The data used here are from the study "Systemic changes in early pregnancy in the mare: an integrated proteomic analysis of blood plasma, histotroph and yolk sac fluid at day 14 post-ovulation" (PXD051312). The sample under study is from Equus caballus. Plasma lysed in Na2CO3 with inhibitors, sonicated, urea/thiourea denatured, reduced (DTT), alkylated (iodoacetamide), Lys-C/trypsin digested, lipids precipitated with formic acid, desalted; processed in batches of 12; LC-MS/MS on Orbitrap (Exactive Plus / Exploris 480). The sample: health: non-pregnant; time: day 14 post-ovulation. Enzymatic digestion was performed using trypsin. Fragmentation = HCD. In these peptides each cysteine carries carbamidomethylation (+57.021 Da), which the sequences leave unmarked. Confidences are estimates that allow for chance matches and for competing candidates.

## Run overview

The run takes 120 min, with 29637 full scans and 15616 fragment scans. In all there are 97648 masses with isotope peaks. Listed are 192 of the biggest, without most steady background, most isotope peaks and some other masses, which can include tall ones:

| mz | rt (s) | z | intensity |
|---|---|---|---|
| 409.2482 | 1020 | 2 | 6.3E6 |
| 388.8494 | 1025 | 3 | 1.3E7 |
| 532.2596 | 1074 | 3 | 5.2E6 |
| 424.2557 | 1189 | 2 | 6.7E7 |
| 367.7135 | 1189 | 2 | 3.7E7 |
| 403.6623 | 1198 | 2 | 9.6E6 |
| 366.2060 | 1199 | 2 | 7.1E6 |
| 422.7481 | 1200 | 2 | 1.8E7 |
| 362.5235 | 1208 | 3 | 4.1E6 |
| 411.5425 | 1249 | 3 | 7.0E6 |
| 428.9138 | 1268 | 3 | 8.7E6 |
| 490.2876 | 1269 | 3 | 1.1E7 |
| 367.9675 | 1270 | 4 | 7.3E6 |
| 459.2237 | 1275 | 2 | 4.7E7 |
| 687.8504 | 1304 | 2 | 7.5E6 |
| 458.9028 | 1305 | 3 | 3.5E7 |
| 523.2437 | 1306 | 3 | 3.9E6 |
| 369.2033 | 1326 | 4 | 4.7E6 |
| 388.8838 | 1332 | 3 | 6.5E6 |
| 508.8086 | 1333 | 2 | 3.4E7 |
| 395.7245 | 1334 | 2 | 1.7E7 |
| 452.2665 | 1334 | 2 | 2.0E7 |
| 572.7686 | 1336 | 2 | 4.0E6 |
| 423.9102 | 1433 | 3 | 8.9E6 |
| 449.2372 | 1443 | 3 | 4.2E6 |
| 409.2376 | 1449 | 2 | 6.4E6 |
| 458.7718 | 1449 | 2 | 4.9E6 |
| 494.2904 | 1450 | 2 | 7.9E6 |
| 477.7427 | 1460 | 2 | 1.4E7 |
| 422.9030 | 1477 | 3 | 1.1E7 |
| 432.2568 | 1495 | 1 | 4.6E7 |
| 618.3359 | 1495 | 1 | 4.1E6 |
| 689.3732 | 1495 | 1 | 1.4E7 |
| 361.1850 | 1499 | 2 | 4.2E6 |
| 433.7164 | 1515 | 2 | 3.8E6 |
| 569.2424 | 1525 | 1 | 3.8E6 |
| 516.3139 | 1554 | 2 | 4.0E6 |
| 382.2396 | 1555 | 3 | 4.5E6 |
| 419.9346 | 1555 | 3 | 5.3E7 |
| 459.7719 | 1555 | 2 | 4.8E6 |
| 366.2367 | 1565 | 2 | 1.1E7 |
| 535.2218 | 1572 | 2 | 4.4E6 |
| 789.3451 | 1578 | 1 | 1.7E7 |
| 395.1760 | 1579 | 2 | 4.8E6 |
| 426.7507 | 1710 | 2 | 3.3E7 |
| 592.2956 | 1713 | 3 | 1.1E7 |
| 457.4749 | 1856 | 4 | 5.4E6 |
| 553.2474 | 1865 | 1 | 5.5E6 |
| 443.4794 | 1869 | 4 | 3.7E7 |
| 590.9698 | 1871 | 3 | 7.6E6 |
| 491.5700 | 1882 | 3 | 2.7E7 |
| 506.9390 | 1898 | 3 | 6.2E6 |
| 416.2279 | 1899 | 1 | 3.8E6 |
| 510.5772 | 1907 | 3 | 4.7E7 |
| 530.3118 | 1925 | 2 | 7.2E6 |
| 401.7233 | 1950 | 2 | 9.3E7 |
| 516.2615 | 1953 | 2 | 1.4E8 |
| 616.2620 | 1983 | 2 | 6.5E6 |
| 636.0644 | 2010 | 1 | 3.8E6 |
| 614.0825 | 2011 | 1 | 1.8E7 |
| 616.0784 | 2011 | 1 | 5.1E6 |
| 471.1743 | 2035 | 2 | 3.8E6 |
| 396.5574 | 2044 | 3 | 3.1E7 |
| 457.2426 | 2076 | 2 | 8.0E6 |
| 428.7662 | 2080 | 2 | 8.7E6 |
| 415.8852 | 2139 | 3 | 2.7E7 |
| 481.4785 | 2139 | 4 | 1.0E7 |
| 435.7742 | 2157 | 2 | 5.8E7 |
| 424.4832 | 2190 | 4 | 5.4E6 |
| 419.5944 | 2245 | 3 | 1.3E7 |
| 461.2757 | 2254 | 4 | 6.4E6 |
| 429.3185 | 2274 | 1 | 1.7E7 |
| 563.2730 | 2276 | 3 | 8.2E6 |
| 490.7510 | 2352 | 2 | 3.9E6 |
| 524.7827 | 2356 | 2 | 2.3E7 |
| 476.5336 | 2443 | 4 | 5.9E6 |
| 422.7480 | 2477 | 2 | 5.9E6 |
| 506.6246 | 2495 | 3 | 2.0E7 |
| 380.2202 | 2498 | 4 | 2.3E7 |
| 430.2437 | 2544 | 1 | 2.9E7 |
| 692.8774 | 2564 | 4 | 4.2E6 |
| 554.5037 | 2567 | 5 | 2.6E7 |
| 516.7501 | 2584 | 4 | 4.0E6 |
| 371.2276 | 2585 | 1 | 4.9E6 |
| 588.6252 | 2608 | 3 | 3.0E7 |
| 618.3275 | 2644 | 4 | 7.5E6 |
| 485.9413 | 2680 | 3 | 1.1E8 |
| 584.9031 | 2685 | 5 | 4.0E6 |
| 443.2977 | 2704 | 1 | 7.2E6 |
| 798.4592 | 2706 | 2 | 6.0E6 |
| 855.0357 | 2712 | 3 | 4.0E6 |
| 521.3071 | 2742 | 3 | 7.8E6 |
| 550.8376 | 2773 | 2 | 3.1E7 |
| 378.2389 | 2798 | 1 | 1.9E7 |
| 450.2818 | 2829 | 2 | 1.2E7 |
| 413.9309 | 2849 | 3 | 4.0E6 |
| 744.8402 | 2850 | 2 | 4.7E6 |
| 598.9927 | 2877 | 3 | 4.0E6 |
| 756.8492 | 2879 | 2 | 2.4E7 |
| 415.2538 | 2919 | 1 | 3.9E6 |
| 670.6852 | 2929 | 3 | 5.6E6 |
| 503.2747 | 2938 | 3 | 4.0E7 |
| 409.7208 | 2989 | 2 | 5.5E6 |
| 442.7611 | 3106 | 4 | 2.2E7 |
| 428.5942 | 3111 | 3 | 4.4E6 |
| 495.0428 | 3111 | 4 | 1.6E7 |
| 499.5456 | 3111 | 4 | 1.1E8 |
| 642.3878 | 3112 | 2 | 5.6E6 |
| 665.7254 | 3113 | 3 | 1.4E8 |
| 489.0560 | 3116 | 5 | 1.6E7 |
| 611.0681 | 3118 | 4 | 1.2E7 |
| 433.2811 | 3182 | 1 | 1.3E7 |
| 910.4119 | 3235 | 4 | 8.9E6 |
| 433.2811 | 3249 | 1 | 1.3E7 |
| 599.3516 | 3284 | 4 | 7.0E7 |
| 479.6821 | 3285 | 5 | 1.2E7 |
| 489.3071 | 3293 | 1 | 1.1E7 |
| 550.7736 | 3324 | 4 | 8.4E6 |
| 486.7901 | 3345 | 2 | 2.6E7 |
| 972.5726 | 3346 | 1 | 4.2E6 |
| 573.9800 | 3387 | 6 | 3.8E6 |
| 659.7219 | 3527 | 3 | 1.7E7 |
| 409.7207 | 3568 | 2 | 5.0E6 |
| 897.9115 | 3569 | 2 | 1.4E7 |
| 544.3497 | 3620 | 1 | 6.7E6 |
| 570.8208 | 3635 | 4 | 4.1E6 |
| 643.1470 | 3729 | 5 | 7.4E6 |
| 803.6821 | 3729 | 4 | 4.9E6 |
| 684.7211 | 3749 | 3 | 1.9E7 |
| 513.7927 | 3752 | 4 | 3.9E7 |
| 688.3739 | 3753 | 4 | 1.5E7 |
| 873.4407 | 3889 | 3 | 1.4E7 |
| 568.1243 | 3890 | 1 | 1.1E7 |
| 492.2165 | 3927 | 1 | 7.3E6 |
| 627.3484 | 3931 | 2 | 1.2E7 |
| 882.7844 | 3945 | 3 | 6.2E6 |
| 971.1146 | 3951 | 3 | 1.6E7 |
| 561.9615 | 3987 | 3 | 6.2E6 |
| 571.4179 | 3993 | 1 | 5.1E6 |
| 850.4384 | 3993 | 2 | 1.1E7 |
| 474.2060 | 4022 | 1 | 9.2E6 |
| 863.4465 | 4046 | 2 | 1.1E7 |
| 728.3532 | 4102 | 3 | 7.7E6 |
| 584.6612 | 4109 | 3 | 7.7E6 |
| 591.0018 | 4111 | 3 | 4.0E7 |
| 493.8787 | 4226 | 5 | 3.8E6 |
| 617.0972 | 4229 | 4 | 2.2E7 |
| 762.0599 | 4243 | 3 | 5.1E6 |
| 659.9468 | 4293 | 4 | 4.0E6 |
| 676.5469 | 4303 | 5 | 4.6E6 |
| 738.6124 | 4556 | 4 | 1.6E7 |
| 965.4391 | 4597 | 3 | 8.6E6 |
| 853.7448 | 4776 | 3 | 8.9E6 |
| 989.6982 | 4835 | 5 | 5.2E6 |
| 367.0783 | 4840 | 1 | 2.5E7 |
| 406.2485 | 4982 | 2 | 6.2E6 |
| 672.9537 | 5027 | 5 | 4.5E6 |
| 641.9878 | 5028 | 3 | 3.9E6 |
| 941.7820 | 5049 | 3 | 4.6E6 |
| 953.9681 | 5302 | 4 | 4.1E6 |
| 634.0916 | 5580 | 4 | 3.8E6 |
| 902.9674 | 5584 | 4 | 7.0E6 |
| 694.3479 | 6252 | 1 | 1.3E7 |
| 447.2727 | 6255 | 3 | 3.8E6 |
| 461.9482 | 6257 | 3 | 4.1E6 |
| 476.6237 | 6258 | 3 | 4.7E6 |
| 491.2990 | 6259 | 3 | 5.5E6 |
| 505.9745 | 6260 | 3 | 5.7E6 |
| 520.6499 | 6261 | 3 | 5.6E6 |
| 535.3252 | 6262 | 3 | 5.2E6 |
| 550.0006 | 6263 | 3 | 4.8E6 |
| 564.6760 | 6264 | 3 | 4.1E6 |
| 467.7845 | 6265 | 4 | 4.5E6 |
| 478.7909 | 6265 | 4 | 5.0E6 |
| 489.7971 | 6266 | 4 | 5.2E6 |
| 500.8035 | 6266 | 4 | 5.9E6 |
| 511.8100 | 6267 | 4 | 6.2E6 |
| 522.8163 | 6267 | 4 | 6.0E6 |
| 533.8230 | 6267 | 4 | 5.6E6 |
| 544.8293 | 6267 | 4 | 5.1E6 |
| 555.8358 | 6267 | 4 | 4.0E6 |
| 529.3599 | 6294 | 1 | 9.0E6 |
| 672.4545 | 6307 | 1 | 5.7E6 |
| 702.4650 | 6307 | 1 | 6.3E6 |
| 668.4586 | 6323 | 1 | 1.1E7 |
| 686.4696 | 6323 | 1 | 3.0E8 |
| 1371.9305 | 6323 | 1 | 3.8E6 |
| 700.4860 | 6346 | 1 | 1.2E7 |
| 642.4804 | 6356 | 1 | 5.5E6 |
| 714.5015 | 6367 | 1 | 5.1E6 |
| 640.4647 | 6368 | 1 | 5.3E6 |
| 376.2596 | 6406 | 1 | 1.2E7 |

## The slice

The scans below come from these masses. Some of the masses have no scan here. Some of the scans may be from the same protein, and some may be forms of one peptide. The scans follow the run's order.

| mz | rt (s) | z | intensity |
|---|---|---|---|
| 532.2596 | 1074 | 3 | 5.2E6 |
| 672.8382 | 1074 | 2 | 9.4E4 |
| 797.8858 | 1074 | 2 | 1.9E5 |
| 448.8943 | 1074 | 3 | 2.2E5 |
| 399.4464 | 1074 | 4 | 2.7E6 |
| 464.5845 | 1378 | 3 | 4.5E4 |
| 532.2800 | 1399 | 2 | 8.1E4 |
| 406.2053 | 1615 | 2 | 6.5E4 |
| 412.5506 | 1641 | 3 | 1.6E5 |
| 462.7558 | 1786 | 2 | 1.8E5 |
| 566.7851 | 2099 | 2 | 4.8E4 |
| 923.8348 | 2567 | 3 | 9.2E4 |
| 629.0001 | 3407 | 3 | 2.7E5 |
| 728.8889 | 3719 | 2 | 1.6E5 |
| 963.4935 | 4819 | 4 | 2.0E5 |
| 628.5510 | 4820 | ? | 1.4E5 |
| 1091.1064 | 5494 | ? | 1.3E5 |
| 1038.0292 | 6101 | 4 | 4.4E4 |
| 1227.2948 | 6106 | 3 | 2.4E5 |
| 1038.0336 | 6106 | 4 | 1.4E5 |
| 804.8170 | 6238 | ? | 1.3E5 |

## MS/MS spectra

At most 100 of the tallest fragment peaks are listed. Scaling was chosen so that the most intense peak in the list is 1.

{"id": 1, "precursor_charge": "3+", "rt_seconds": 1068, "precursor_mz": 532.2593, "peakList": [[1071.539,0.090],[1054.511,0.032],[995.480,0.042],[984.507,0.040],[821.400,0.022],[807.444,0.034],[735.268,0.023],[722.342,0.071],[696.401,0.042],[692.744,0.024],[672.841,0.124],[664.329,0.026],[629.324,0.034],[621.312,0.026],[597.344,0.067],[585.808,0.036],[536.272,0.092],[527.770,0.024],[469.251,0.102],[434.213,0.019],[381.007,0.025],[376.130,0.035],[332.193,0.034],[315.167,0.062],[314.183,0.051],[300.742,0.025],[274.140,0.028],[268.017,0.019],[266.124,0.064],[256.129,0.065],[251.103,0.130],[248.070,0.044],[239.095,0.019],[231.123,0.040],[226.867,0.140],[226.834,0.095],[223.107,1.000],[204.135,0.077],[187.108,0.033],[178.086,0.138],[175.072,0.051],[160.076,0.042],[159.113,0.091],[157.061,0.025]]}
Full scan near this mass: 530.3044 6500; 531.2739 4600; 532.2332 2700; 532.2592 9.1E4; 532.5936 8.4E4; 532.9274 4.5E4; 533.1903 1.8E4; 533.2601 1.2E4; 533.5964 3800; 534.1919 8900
Assignments:
204.135,y2
332.193,y3
469.251,y4
597.344,y5
984.507,y8
1071.539,y9
536.272,y9^2+
585.808,y10^2+
629.324,y11^2+
672.841,y12^2+
251.103,b2
187.108,y2-NH3
314.183,y3-H2O
315.167,y3-NH3
807.444,y7-NH3
1054.511,y9-NH3
664.329,y12-NH3^2+
223.107,a2
157.061,int(SS-H2O)
175.072,int(SS)
248.070,int(SC)
256.129,int(SSV-H2O)
266.124,int(HQ)
274.140,int(SSV)
376.130,int(SCQ)
Proposed sequence: SYSSVSCQVKHQGK
Match probability: 0.99

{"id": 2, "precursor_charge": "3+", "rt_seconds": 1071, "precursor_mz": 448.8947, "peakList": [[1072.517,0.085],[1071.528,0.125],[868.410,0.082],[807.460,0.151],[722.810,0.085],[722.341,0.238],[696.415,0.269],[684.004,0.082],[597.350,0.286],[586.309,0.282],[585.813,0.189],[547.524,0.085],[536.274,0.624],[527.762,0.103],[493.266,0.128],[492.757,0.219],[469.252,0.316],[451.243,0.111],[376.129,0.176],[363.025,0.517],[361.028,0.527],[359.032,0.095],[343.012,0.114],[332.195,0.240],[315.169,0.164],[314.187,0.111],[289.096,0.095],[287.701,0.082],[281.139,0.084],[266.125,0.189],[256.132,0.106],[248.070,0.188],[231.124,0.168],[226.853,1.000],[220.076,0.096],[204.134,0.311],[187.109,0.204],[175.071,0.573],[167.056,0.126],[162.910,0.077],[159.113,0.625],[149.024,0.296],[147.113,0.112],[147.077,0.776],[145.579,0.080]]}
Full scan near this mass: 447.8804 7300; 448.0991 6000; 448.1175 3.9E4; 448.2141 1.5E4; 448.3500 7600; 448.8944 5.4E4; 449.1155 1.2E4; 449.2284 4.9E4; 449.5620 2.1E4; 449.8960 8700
Against scan 1, this peptide measures about 250.09 Da lighter. The two peak together, so the shorter may have broken off the longer in the ion source. Recurring here: scan 1's y2, y3, y4, y5, y9, y9^2+ and y10^2+.
Assignments:
147.113,y1
204.134,y2
332.195,y3
469.252,y4
597.350,y5
696.415,y6
492.757,y8^2+
1071.528,y9
536.274,y9^2+
585.813,y10^2+
175.071,b2
187.109,y2-NH3
315.169,y3-NH3
451.243,y4-H2O
807.460,y7-NH3
527.762,y9-NH3^2+
256.132,b3-H2O
147.077,a2
220.076,int(SC-CO)
248.070,int(SC)
266.125,int(HQ)
289.096,int(CQ)
376.129,int(SCQ)
Proposed sequence: SSVSCQVKHQGK
Match probability: 0.99

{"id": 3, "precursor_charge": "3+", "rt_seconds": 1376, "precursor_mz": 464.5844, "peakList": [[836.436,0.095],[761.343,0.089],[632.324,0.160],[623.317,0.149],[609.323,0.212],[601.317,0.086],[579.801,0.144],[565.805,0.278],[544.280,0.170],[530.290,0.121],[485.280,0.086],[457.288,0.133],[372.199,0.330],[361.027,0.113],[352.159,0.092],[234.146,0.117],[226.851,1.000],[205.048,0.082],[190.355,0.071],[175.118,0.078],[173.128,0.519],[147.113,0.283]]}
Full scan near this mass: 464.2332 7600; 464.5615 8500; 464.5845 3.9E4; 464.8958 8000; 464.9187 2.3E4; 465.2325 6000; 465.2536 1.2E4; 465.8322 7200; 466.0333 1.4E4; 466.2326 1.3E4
Assignments:
147.113,y1
234.146,y2
372.199,b4
485.280,b5
544.280,b10^2+
579.801,b11^2+
623.317,b12^2+
530.290,y10-H2O^2+
609.323,y12-H2O^2+
836.436,b8-NH3
457.288,a5
Proposed sequence: RASGIPDRFSASK
Match probability: 0.90

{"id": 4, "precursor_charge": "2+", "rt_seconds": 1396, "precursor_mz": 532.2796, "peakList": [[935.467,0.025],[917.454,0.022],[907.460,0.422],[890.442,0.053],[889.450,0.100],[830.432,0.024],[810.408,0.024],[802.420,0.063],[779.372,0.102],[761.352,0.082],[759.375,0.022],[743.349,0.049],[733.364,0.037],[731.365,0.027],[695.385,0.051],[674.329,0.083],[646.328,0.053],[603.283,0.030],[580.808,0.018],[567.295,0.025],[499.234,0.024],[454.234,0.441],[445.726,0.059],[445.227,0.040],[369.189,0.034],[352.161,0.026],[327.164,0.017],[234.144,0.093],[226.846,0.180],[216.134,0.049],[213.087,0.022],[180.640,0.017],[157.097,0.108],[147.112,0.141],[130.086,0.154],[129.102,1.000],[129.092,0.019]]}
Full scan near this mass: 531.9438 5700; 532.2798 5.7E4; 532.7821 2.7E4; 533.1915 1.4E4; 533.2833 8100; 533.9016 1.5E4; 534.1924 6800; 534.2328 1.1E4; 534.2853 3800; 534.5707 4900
Assignments:
147.112,y1
234.144,y2
695.385,y6
810.408,y7
907.460,y8
454.234,y8^2+
157.097,b2
759.375,b7
917.454,b9
130.086,y1-NH3
216.134,y2-H2O
889.450,y8-H2O
890.442,y8-NH3
445.227,y8-H2O^2+
445.726,y8-NH3^2+
129.102,a2
213.087,int(PD)
369.189,int(PDR)
603.283,int(PDRFS)
Proposed sequence: GVPDRFSASK
Match probability: 0.99

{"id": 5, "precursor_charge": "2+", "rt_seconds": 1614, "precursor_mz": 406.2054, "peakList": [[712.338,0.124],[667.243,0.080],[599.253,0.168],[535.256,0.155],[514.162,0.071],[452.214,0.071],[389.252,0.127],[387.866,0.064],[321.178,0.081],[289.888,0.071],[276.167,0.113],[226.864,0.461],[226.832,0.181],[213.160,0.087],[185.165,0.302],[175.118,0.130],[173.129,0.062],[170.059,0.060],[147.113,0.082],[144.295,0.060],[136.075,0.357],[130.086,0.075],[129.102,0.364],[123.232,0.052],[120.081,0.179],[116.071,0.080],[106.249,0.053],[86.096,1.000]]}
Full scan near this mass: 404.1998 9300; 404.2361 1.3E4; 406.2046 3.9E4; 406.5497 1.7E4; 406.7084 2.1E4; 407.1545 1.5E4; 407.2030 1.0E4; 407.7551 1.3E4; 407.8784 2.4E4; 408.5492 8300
Assignments:
147.113,y1
321.178,y3
452.214,y4
599.253,y5
712.338,y6
213.160,b2
129.102,y1-H2O
130.086,y1-NH3
535.256,y5-CH4SO
185.165,a2
86.096,Imm-L/I
Proposed sequence: VLM[Oxidation]MSSK
Match probability: 0.85
Alternatives: VLMM[Oxidation]SSK (prob. 0.10)

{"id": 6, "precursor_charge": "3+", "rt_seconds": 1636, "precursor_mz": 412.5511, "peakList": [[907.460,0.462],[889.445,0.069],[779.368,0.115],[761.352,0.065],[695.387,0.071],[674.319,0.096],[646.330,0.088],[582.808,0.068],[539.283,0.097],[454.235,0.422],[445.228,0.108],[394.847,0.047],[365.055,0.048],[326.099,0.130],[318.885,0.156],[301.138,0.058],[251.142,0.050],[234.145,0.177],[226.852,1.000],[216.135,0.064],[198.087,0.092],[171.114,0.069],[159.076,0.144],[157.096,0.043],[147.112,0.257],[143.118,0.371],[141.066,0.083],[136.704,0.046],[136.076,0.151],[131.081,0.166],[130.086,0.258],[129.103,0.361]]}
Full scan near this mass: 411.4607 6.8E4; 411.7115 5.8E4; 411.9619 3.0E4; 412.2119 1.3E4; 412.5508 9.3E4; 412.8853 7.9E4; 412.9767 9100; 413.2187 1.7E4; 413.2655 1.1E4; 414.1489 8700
Assignments:
147.112,y1
234.145,y2
539.283,y5
695.387,y6
907.460,y8
454.235,y8^2+
582.808,y11^2+
159.076,b2
129.103,y1-H2O
130.086,y1-NH3
216.135,y2-H2O
889.445,y8-H2O
445.228,y8-H2O^2+
141.066,b2-H2O
198.087,b3-H2O
131.081,a2
143.118,int(GI-CO)
171.114,int(GI)
Proposed sequence: ASGIPDRFSASK
Match probability: 0.99

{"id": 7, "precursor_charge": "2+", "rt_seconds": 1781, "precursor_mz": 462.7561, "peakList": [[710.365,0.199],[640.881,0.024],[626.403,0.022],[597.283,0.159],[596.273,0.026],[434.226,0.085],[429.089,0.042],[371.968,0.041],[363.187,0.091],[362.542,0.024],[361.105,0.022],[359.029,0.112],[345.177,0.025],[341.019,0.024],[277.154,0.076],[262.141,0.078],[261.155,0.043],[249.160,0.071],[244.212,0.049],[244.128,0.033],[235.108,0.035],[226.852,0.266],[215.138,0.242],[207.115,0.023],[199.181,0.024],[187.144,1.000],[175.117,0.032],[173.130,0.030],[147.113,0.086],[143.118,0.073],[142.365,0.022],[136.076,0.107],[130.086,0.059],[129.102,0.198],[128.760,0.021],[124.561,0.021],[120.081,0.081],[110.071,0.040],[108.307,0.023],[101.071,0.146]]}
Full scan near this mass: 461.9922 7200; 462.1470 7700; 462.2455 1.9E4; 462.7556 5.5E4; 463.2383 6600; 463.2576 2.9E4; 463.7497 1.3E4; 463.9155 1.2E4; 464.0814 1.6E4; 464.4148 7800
Assignments:
147.113,y1
262.141,y2
363.187,y3
434.226,y4
597.283,y5
710.365,y6
215.138,b2
129.102,y1-H2O
130.086,y1-NH3
244.128,y2-H2O
345.177,y3-H2O
187.144,a2
207.115,int(YA-CO)
235.108,int(YA)
249.160,int(IY-CO)
277.154,int(IY)
136.076,Imm-Y
Proposed sequence: TLIYATN[Deamidated]K
Match probability: 0.95

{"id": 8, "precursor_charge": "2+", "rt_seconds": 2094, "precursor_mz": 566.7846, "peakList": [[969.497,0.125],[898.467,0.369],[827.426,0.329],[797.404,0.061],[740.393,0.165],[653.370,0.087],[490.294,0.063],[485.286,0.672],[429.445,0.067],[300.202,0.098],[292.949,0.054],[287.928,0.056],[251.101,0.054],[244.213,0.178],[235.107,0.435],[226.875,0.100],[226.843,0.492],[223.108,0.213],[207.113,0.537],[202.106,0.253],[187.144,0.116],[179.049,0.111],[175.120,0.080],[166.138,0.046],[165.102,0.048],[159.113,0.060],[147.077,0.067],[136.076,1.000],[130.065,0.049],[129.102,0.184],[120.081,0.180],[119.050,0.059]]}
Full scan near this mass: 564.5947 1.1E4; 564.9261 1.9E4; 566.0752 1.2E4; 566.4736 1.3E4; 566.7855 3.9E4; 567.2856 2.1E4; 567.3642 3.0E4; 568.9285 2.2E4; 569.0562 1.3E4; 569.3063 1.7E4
Assignments:
490.294,y4
740.393,y6
827.426,y7
898.467,y8
969.497,y9
235.107,b2
207.113,a2
223.108,int(SY-CO)
251.101,int(SY)
136.076,Imm-Y
Proposed sequence: YAASSYLTRT
Match probability: 0.99

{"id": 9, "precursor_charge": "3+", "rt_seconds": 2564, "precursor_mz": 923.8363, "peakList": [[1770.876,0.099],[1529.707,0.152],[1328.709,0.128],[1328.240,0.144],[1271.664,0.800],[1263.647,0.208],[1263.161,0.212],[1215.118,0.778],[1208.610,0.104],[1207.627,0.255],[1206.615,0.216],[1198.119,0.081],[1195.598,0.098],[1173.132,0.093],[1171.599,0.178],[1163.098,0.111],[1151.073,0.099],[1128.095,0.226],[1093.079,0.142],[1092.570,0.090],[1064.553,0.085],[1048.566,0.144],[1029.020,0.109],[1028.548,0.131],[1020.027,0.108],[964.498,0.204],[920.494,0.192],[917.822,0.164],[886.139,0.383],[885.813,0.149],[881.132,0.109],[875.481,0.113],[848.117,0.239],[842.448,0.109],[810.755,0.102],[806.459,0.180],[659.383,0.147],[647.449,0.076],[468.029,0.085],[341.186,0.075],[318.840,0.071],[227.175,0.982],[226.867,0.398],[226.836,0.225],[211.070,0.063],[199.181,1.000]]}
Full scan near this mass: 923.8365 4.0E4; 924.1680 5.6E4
Assignments:
1048.566,b10
917.822,precursor-H2O^3+
Proposed sequence: TPPDKPVELASHARDAAGVARALPSSR
Match probability: 0.55

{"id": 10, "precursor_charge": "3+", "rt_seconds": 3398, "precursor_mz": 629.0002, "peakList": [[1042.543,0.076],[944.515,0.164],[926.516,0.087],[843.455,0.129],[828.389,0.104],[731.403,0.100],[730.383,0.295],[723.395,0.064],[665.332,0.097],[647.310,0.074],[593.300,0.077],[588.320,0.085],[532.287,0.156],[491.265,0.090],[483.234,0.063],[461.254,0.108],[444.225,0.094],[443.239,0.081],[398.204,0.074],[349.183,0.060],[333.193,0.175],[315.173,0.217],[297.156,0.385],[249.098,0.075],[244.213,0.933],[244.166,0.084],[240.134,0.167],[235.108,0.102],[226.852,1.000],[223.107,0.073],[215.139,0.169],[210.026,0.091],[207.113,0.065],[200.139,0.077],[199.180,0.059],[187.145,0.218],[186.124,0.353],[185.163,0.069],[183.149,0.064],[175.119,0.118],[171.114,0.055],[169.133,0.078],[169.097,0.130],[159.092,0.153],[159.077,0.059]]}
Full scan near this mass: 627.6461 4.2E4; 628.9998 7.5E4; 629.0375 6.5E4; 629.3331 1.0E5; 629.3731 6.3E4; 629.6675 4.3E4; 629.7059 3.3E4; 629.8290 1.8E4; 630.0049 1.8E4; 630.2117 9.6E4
Assignments:
333.193,y2
461.254,y3
532.287,y4
315.173,y5^2+
730.383,y6
944.515,y8
186.124,b2
349.183,b3
491.265,b5
665.332,b7
828.389,b8
443.239,y3-H2O
444.225,y3-NH3
926.516,y8-H2O
169.097,b2-NH3
647.310,b7-H2O
297.156,int(PAQ)
398.204,int(TPAQ)
483.234,int(PAQW)
159.092,Imm-W
Proposed sequence: GKYAASSYLTLTPAQWK
Match probability: 0.99

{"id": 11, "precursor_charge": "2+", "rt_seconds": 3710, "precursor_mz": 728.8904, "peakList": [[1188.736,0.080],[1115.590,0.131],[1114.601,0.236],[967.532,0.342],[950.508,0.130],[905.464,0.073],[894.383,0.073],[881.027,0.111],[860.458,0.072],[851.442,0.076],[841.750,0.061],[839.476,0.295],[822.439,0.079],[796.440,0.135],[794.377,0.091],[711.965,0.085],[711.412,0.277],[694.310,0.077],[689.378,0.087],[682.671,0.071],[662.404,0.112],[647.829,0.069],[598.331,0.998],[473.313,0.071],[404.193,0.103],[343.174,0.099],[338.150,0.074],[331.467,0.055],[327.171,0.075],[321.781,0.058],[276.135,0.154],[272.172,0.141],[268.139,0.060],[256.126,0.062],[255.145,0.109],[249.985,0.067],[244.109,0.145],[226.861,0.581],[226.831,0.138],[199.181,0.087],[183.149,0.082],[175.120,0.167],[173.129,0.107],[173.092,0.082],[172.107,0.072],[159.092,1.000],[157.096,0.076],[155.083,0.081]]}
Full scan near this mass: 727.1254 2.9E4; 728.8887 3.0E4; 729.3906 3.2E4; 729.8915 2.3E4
Assignments:
175.120,y1
272.172,y2
598.331,y6
711.412,y7
839.476,y8
967.532,y9
1114.601,y10
157.096,b2
343.174,b3
255.145,y2-NH3
822.439,y8-NH3
950.508,y9-NH3
155.083,int(PG)
173.092,int(TA)
244.109,int(GW)
276.135,int(FQ)
404.193,int(FQQ)
159.092,Imm-W
Proposed sequence: VGWFQQIPGTAPR
Match probability: 0.99

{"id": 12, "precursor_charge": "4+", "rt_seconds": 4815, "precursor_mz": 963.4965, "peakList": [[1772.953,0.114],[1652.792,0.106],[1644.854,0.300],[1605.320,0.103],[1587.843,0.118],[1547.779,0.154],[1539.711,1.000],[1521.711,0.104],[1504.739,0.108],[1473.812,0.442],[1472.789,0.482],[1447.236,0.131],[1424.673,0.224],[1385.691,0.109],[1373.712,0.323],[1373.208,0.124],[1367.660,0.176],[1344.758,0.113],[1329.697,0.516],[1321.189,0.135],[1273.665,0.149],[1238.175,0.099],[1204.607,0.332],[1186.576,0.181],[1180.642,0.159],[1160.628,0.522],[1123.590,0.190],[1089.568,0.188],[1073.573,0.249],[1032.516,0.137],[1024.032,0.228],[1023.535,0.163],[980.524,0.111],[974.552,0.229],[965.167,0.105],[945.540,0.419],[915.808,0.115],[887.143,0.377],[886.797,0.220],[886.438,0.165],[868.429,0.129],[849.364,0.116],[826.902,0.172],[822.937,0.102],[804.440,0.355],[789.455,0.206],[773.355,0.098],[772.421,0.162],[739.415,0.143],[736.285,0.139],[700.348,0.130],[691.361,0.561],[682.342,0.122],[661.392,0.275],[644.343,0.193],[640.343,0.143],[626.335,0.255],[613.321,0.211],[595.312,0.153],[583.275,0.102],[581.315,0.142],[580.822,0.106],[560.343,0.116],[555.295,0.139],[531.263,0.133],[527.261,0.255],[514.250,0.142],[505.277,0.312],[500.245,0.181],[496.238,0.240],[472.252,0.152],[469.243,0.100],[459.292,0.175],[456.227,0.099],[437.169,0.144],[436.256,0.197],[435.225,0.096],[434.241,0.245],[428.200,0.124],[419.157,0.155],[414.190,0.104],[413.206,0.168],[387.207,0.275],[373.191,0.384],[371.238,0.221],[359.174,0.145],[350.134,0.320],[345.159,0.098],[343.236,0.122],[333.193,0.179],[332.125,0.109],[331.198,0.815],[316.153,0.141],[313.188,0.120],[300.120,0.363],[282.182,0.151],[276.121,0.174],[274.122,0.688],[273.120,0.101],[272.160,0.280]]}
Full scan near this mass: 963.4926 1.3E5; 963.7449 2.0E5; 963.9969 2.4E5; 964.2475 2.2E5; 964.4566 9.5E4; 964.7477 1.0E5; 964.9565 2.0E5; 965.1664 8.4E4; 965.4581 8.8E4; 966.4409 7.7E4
Assignments:
331.198,y3
459.292,y4
560.343,y5
661.392,y6
789.455,y7
945.540,y9
1160.628,y11
580.822,y11^2+
1344.758,y13
1472.789,y15
1587.843,y16
1644.854,y17
822.937,y17^2+
1772.953,y18
1023.535,y20^2+
1123.590,y22^2+
1329.697,y26^2+
886.797,y26^3+
1373.208,y27^2+
915.808,y27^3+
1547.779,y30^2+
272.160,b3
531.263,b5
644.343,b6
313.188,y3-H2O
772.421,y7-NH3
436.256,y8-NH3^2+
1321.189,y26-NH3^2+
626.335,b6-H2O
739.415,b7-H2O
273.120,int(SQG)
300.120,int(PSD)
316.153,int(ISD)
332.125,int(SDF-H2O)
350.134,int(SDF)
359.174,int(VVC)
373.191,int(VCL)
387.207,int(CLI)
413.206,int(PSDL)
437.169,int(SDFS)
514.250,int(PSDLT)
613.321,int(PSDLTV)
1024.032,y20^2+ isotope
1373.712,y27^2+ isotope
Proposed sequence: ATVVCLISDFSPSDLTVSWKGN[Deamidated]GAAISQGVQTTKPSK
Match probability: 0.95

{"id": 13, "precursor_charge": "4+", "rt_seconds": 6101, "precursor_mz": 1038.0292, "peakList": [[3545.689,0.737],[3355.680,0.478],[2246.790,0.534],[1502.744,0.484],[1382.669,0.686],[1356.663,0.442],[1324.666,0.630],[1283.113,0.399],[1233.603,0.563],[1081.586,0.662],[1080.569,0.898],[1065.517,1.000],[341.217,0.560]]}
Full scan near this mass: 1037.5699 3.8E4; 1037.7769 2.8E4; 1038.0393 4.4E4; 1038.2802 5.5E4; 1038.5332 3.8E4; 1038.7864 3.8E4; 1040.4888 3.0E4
Assignments:
1382.669,y12
1233.603,y20^2+
1283.113,y21^2+
1356.663,y22^2+
341.217,b3
1080.569,b9
Proposed sequence: NLLIFHVDQPFLFVLWDQQ[Deamidated]HKFPVFMGRVYDPMA
Match probability: 0.30
Alternatives: NLLIFHVDQPFLFVLWDQ[Deamidated]QHKFPVFMGRVYDPMA (prob. 0.30)

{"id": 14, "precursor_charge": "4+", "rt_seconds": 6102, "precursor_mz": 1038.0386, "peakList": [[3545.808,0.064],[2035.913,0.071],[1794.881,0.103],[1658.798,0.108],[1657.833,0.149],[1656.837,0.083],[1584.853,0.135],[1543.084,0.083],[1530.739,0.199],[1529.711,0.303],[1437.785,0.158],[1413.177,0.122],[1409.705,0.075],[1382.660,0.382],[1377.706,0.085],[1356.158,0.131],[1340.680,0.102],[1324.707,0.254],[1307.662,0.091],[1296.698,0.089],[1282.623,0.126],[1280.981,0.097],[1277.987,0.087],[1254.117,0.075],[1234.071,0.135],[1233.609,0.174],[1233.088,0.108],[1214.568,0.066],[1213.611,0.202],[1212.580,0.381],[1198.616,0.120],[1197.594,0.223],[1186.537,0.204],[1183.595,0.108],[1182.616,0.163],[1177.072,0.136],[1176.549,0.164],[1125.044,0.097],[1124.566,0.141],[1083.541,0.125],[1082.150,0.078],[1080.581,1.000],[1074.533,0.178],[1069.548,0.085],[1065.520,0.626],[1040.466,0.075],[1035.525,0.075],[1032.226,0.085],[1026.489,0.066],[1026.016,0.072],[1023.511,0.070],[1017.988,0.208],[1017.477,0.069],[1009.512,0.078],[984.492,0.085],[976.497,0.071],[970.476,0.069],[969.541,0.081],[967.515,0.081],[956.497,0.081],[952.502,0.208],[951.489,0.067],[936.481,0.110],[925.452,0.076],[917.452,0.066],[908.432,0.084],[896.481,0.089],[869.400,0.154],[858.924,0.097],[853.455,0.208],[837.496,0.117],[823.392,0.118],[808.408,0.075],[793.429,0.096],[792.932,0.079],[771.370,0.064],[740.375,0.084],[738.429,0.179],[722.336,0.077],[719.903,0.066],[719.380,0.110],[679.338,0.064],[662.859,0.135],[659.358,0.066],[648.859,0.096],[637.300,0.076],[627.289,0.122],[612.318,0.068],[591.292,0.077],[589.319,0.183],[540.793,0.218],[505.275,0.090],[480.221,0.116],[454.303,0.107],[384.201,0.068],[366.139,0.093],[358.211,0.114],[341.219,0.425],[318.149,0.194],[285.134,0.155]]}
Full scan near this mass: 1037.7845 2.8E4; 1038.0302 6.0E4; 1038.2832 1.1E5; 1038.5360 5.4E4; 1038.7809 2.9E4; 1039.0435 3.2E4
Assignments:
318.149,y3
908.432,y8
1186.537,y10
1382.660,y12
1529.711,y13
1657.833,y14
1794.881,y15
1026.016,y17^2+
1176.549,y19^2+
1233.088,y20^2+
1282.623,y21^2+
1356.158,y22^2+
1023.511,y25^3+
1307.662,y32^3+
341.219,b3
454.303,b4
738.429,b6
837.496,b7
1080.581,b9
540.793,b9^2+
589.319,b10^2+
1324.707,b11
662.859,b11^2+
1437.785,b12
1584.853,b13
792.932,b13^2+
1017.477,y17-NH3^2+
358.211,int(PFL)
384.201,int(FHV)
480.221,int(HVDQ)
793.429,b13^2+ isotope
Proposed sequence: NLLIFHVDQPFLFVLWDQQHKFPVFMGRVYDPMA selected as M+1
Match probability: 0.99

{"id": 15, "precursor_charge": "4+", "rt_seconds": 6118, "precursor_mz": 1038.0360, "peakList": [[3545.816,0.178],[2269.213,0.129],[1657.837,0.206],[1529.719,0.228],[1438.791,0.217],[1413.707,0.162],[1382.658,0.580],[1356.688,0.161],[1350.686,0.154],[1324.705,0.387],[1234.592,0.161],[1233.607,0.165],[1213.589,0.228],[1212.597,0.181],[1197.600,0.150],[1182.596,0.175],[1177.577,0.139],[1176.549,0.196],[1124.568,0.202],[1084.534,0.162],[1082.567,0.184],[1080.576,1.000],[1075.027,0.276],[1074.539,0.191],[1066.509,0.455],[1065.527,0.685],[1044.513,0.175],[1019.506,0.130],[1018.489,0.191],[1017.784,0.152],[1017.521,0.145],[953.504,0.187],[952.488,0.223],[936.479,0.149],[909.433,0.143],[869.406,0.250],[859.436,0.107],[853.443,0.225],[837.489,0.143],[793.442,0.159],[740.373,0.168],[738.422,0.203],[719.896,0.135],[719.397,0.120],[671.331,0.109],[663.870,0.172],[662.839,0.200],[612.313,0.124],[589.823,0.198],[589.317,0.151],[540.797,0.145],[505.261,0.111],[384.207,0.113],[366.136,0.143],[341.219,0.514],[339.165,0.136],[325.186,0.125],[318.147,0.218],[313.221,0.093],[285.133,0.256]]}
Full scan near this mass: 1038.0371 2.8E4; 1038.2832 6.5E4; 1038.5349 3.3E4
Assignments:
318.147,y3
1382.658,y12
1529.719,y13
1657.837,y14
1176.549,y19^2+
341.219,b3
738.422,b6
837.489,b7
1080.576,b9
540.797,b9^2+
589.317,b10^2+
1324.705,b11
719.397,b12^2+
313.221,a3
589.823,b10^2+ isotope
719.896,b12^2+ isotope
Proposed sequence: NLLIFHVDQPFLFVLWDQQHKFPVFMGRVYDPMA selected as M+1
Match probability: 0.90

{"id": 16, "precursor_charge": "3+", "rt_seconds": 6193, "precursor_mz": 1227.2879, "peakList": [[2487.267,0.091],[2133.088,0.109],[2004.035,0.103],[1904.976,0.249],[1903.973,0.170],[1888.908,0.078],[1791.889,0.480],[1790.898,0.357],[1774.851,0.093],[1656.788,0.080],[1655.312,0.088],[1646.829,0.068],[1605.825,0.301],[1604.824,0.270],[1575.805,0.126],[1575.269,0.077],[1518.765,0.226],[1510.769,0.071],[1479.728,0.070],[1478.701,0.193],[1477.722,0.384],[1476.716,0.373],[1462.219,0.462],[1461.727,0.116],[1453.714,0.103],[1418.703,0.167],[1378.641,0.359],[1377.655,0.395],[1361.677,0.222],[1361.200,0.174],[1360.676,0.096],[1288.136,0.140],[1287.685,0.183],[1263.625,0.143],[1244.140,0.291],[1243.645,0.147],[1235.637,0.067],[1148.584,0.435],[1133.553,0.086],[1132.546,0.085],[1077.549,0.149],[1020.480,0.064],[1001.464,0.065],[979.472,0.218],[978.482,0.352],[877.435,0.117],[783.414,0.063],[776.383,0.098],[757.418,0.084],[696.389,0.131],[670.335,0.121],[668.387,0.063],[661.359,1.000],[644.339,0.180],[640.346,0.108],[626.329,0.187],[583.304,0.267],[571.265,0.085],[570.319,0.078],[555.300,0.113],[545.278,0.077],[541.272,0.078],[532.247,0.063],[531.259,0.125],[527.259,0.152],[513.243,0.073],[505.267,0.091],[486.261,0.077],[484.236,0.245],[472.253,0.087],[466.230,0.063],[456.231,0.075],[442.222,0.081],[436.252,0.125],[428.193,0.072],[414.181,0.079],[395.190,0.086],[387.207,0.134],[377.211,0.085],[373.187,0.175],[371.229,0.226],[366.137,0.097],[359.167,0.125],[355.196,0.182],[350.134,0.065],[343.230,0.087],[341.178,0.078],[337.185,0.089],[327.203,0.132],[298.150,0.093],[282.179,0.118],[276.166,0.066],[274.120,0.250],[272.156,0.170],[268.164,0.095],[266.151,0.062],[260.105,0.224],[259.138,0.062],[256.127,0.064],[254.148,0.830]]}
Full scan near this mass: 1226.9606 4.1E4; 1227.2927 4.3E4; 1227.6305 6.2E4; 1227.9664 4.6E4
Assignments:
276.166,y2
377.211,y3
505.267,y4
661.359,y6
776.383,y7
877.435,y8
978.482,y9
1077.549,y10
1148.584,y11
1263.625,y12
1378.641,y13
1477.722,y14
1605.825,y15
1791.889,y16
1904.976,y17
2004.035,y18
2133.088,y19
2487.267,y23
1244.140,y23^2+
1361.200,y25^2+
1418.703,y26^2+
1462.219,y27^2+
1518.765,y28^2+
1655.312,y30^2+
272.156,b3
371.229,b4
531.259,b5
644.339,b6
757.418,b7
1377.655,b13
259.138,y2-NH3
1774.851,y16-NH3
1235.637,y23-NH3^2+
1453.714,y27-NH3^2+
1646.829,y30-NH3^2+
254.148,b3-H2O
513.243,b5-H2O
626.329,b6-H2O
343.230,a4
260.105,int(VC)
274.120,int(CL)
350.134,int(SDF)
355.196,int(PSGL)
373.187,int(VCL)
387.207,int(CLI)
484.236,int(PSGLE)
583.304,int(PSGLEV)
Proposed sequence: ATVVCLISDFSPSGLEVIWKVN[Deamidated]DAVTTDGVQTTR
Match probability: 0.80

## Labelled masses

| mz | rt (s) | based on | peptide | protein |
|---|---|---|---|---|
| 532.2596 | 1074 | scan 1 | SYSSVSCQVKHQGK | IGL |
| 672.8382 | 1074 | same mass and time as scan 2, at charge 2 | SSVSCQVKHQGK | IGL |
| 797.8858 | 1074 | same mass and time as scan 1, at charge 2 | SYSSVSCQVKHQGK | IGL |
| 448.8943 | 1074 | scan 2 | SSVSCQVKHQGK | IGL |
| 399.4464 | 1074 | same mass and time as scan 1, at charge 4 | SYSSVSCQVKHQGK | IGL |
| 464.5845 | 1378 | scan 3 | RASGIPDRFSASK | a variant or close relative of IGL |
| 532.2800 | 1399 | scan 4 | GVPDRFSASK | a variant or close relative of IGL |
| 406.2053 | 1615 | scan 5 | VLM[Oxidation]MSSK (site uncertain) | SERPING1 |
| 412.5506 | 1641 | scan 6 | ASGIPDRFSASK | a variant or close relative of IGL |
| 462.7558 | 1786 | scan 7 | TLIYATN[Deamidated]K | a variant or close relative of IGL |
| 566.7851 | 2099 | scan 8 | YAASSYLTRT | IGL |
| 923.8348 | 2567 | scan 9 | TPPDKPVELASHARDAAGVARALPSSR (uncertain) | - |
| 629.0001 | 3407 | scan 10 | GKYAASSYLTLTPAQWK | a variant or close relative of IGL |
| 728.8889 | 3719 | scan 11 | VGWFQQIPGTAPR | a variant or close relative of IGL |
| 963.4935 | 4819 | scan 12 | ATVVCLISDFSPSDLTVSWKGN[Deamidated]GAAISQGVQTTKPSK | a variant or close relative of IGL |
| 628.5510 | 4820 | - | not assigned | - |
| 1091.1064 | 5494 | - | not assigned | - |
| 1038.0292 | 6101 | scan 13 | NLLIFHVDQPFLFVLWDQQ[Deamidated]HKFPVFMGRVYDPMA (only a guess) | SERPING1, if the peptide is right |
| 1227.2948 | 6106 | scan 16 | ATVVCLISDFSPSGLEVIWKVN[Deamidated]DAVTTDGVQTTR (uncertain) | IGL, if the peptide is right |
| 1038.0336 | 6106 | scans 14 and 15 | NLLIFHVDQPFLFVLWDQQHKFPVFMGRVYDPMA selected as M+1 | SERPING1 |
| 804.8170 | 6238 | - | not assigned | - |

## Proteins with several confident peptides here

- Scans 1, 2, 3, 4, 6, 7, 8, 10, 11 and 12: 10 peptides of Immmunoglobulin lambda light chain variable region (IGL, A0A0A1E6K4) or of its close relatives. Scan 16 may belong here too.
- Scans 5, 14 and 15: 2 peptides of Serpin family G member 1 (SERPING1, F7CZW9). These scans cover residues 390-396 and 535-568 of its 568 residues. Scan 13 may belong here too.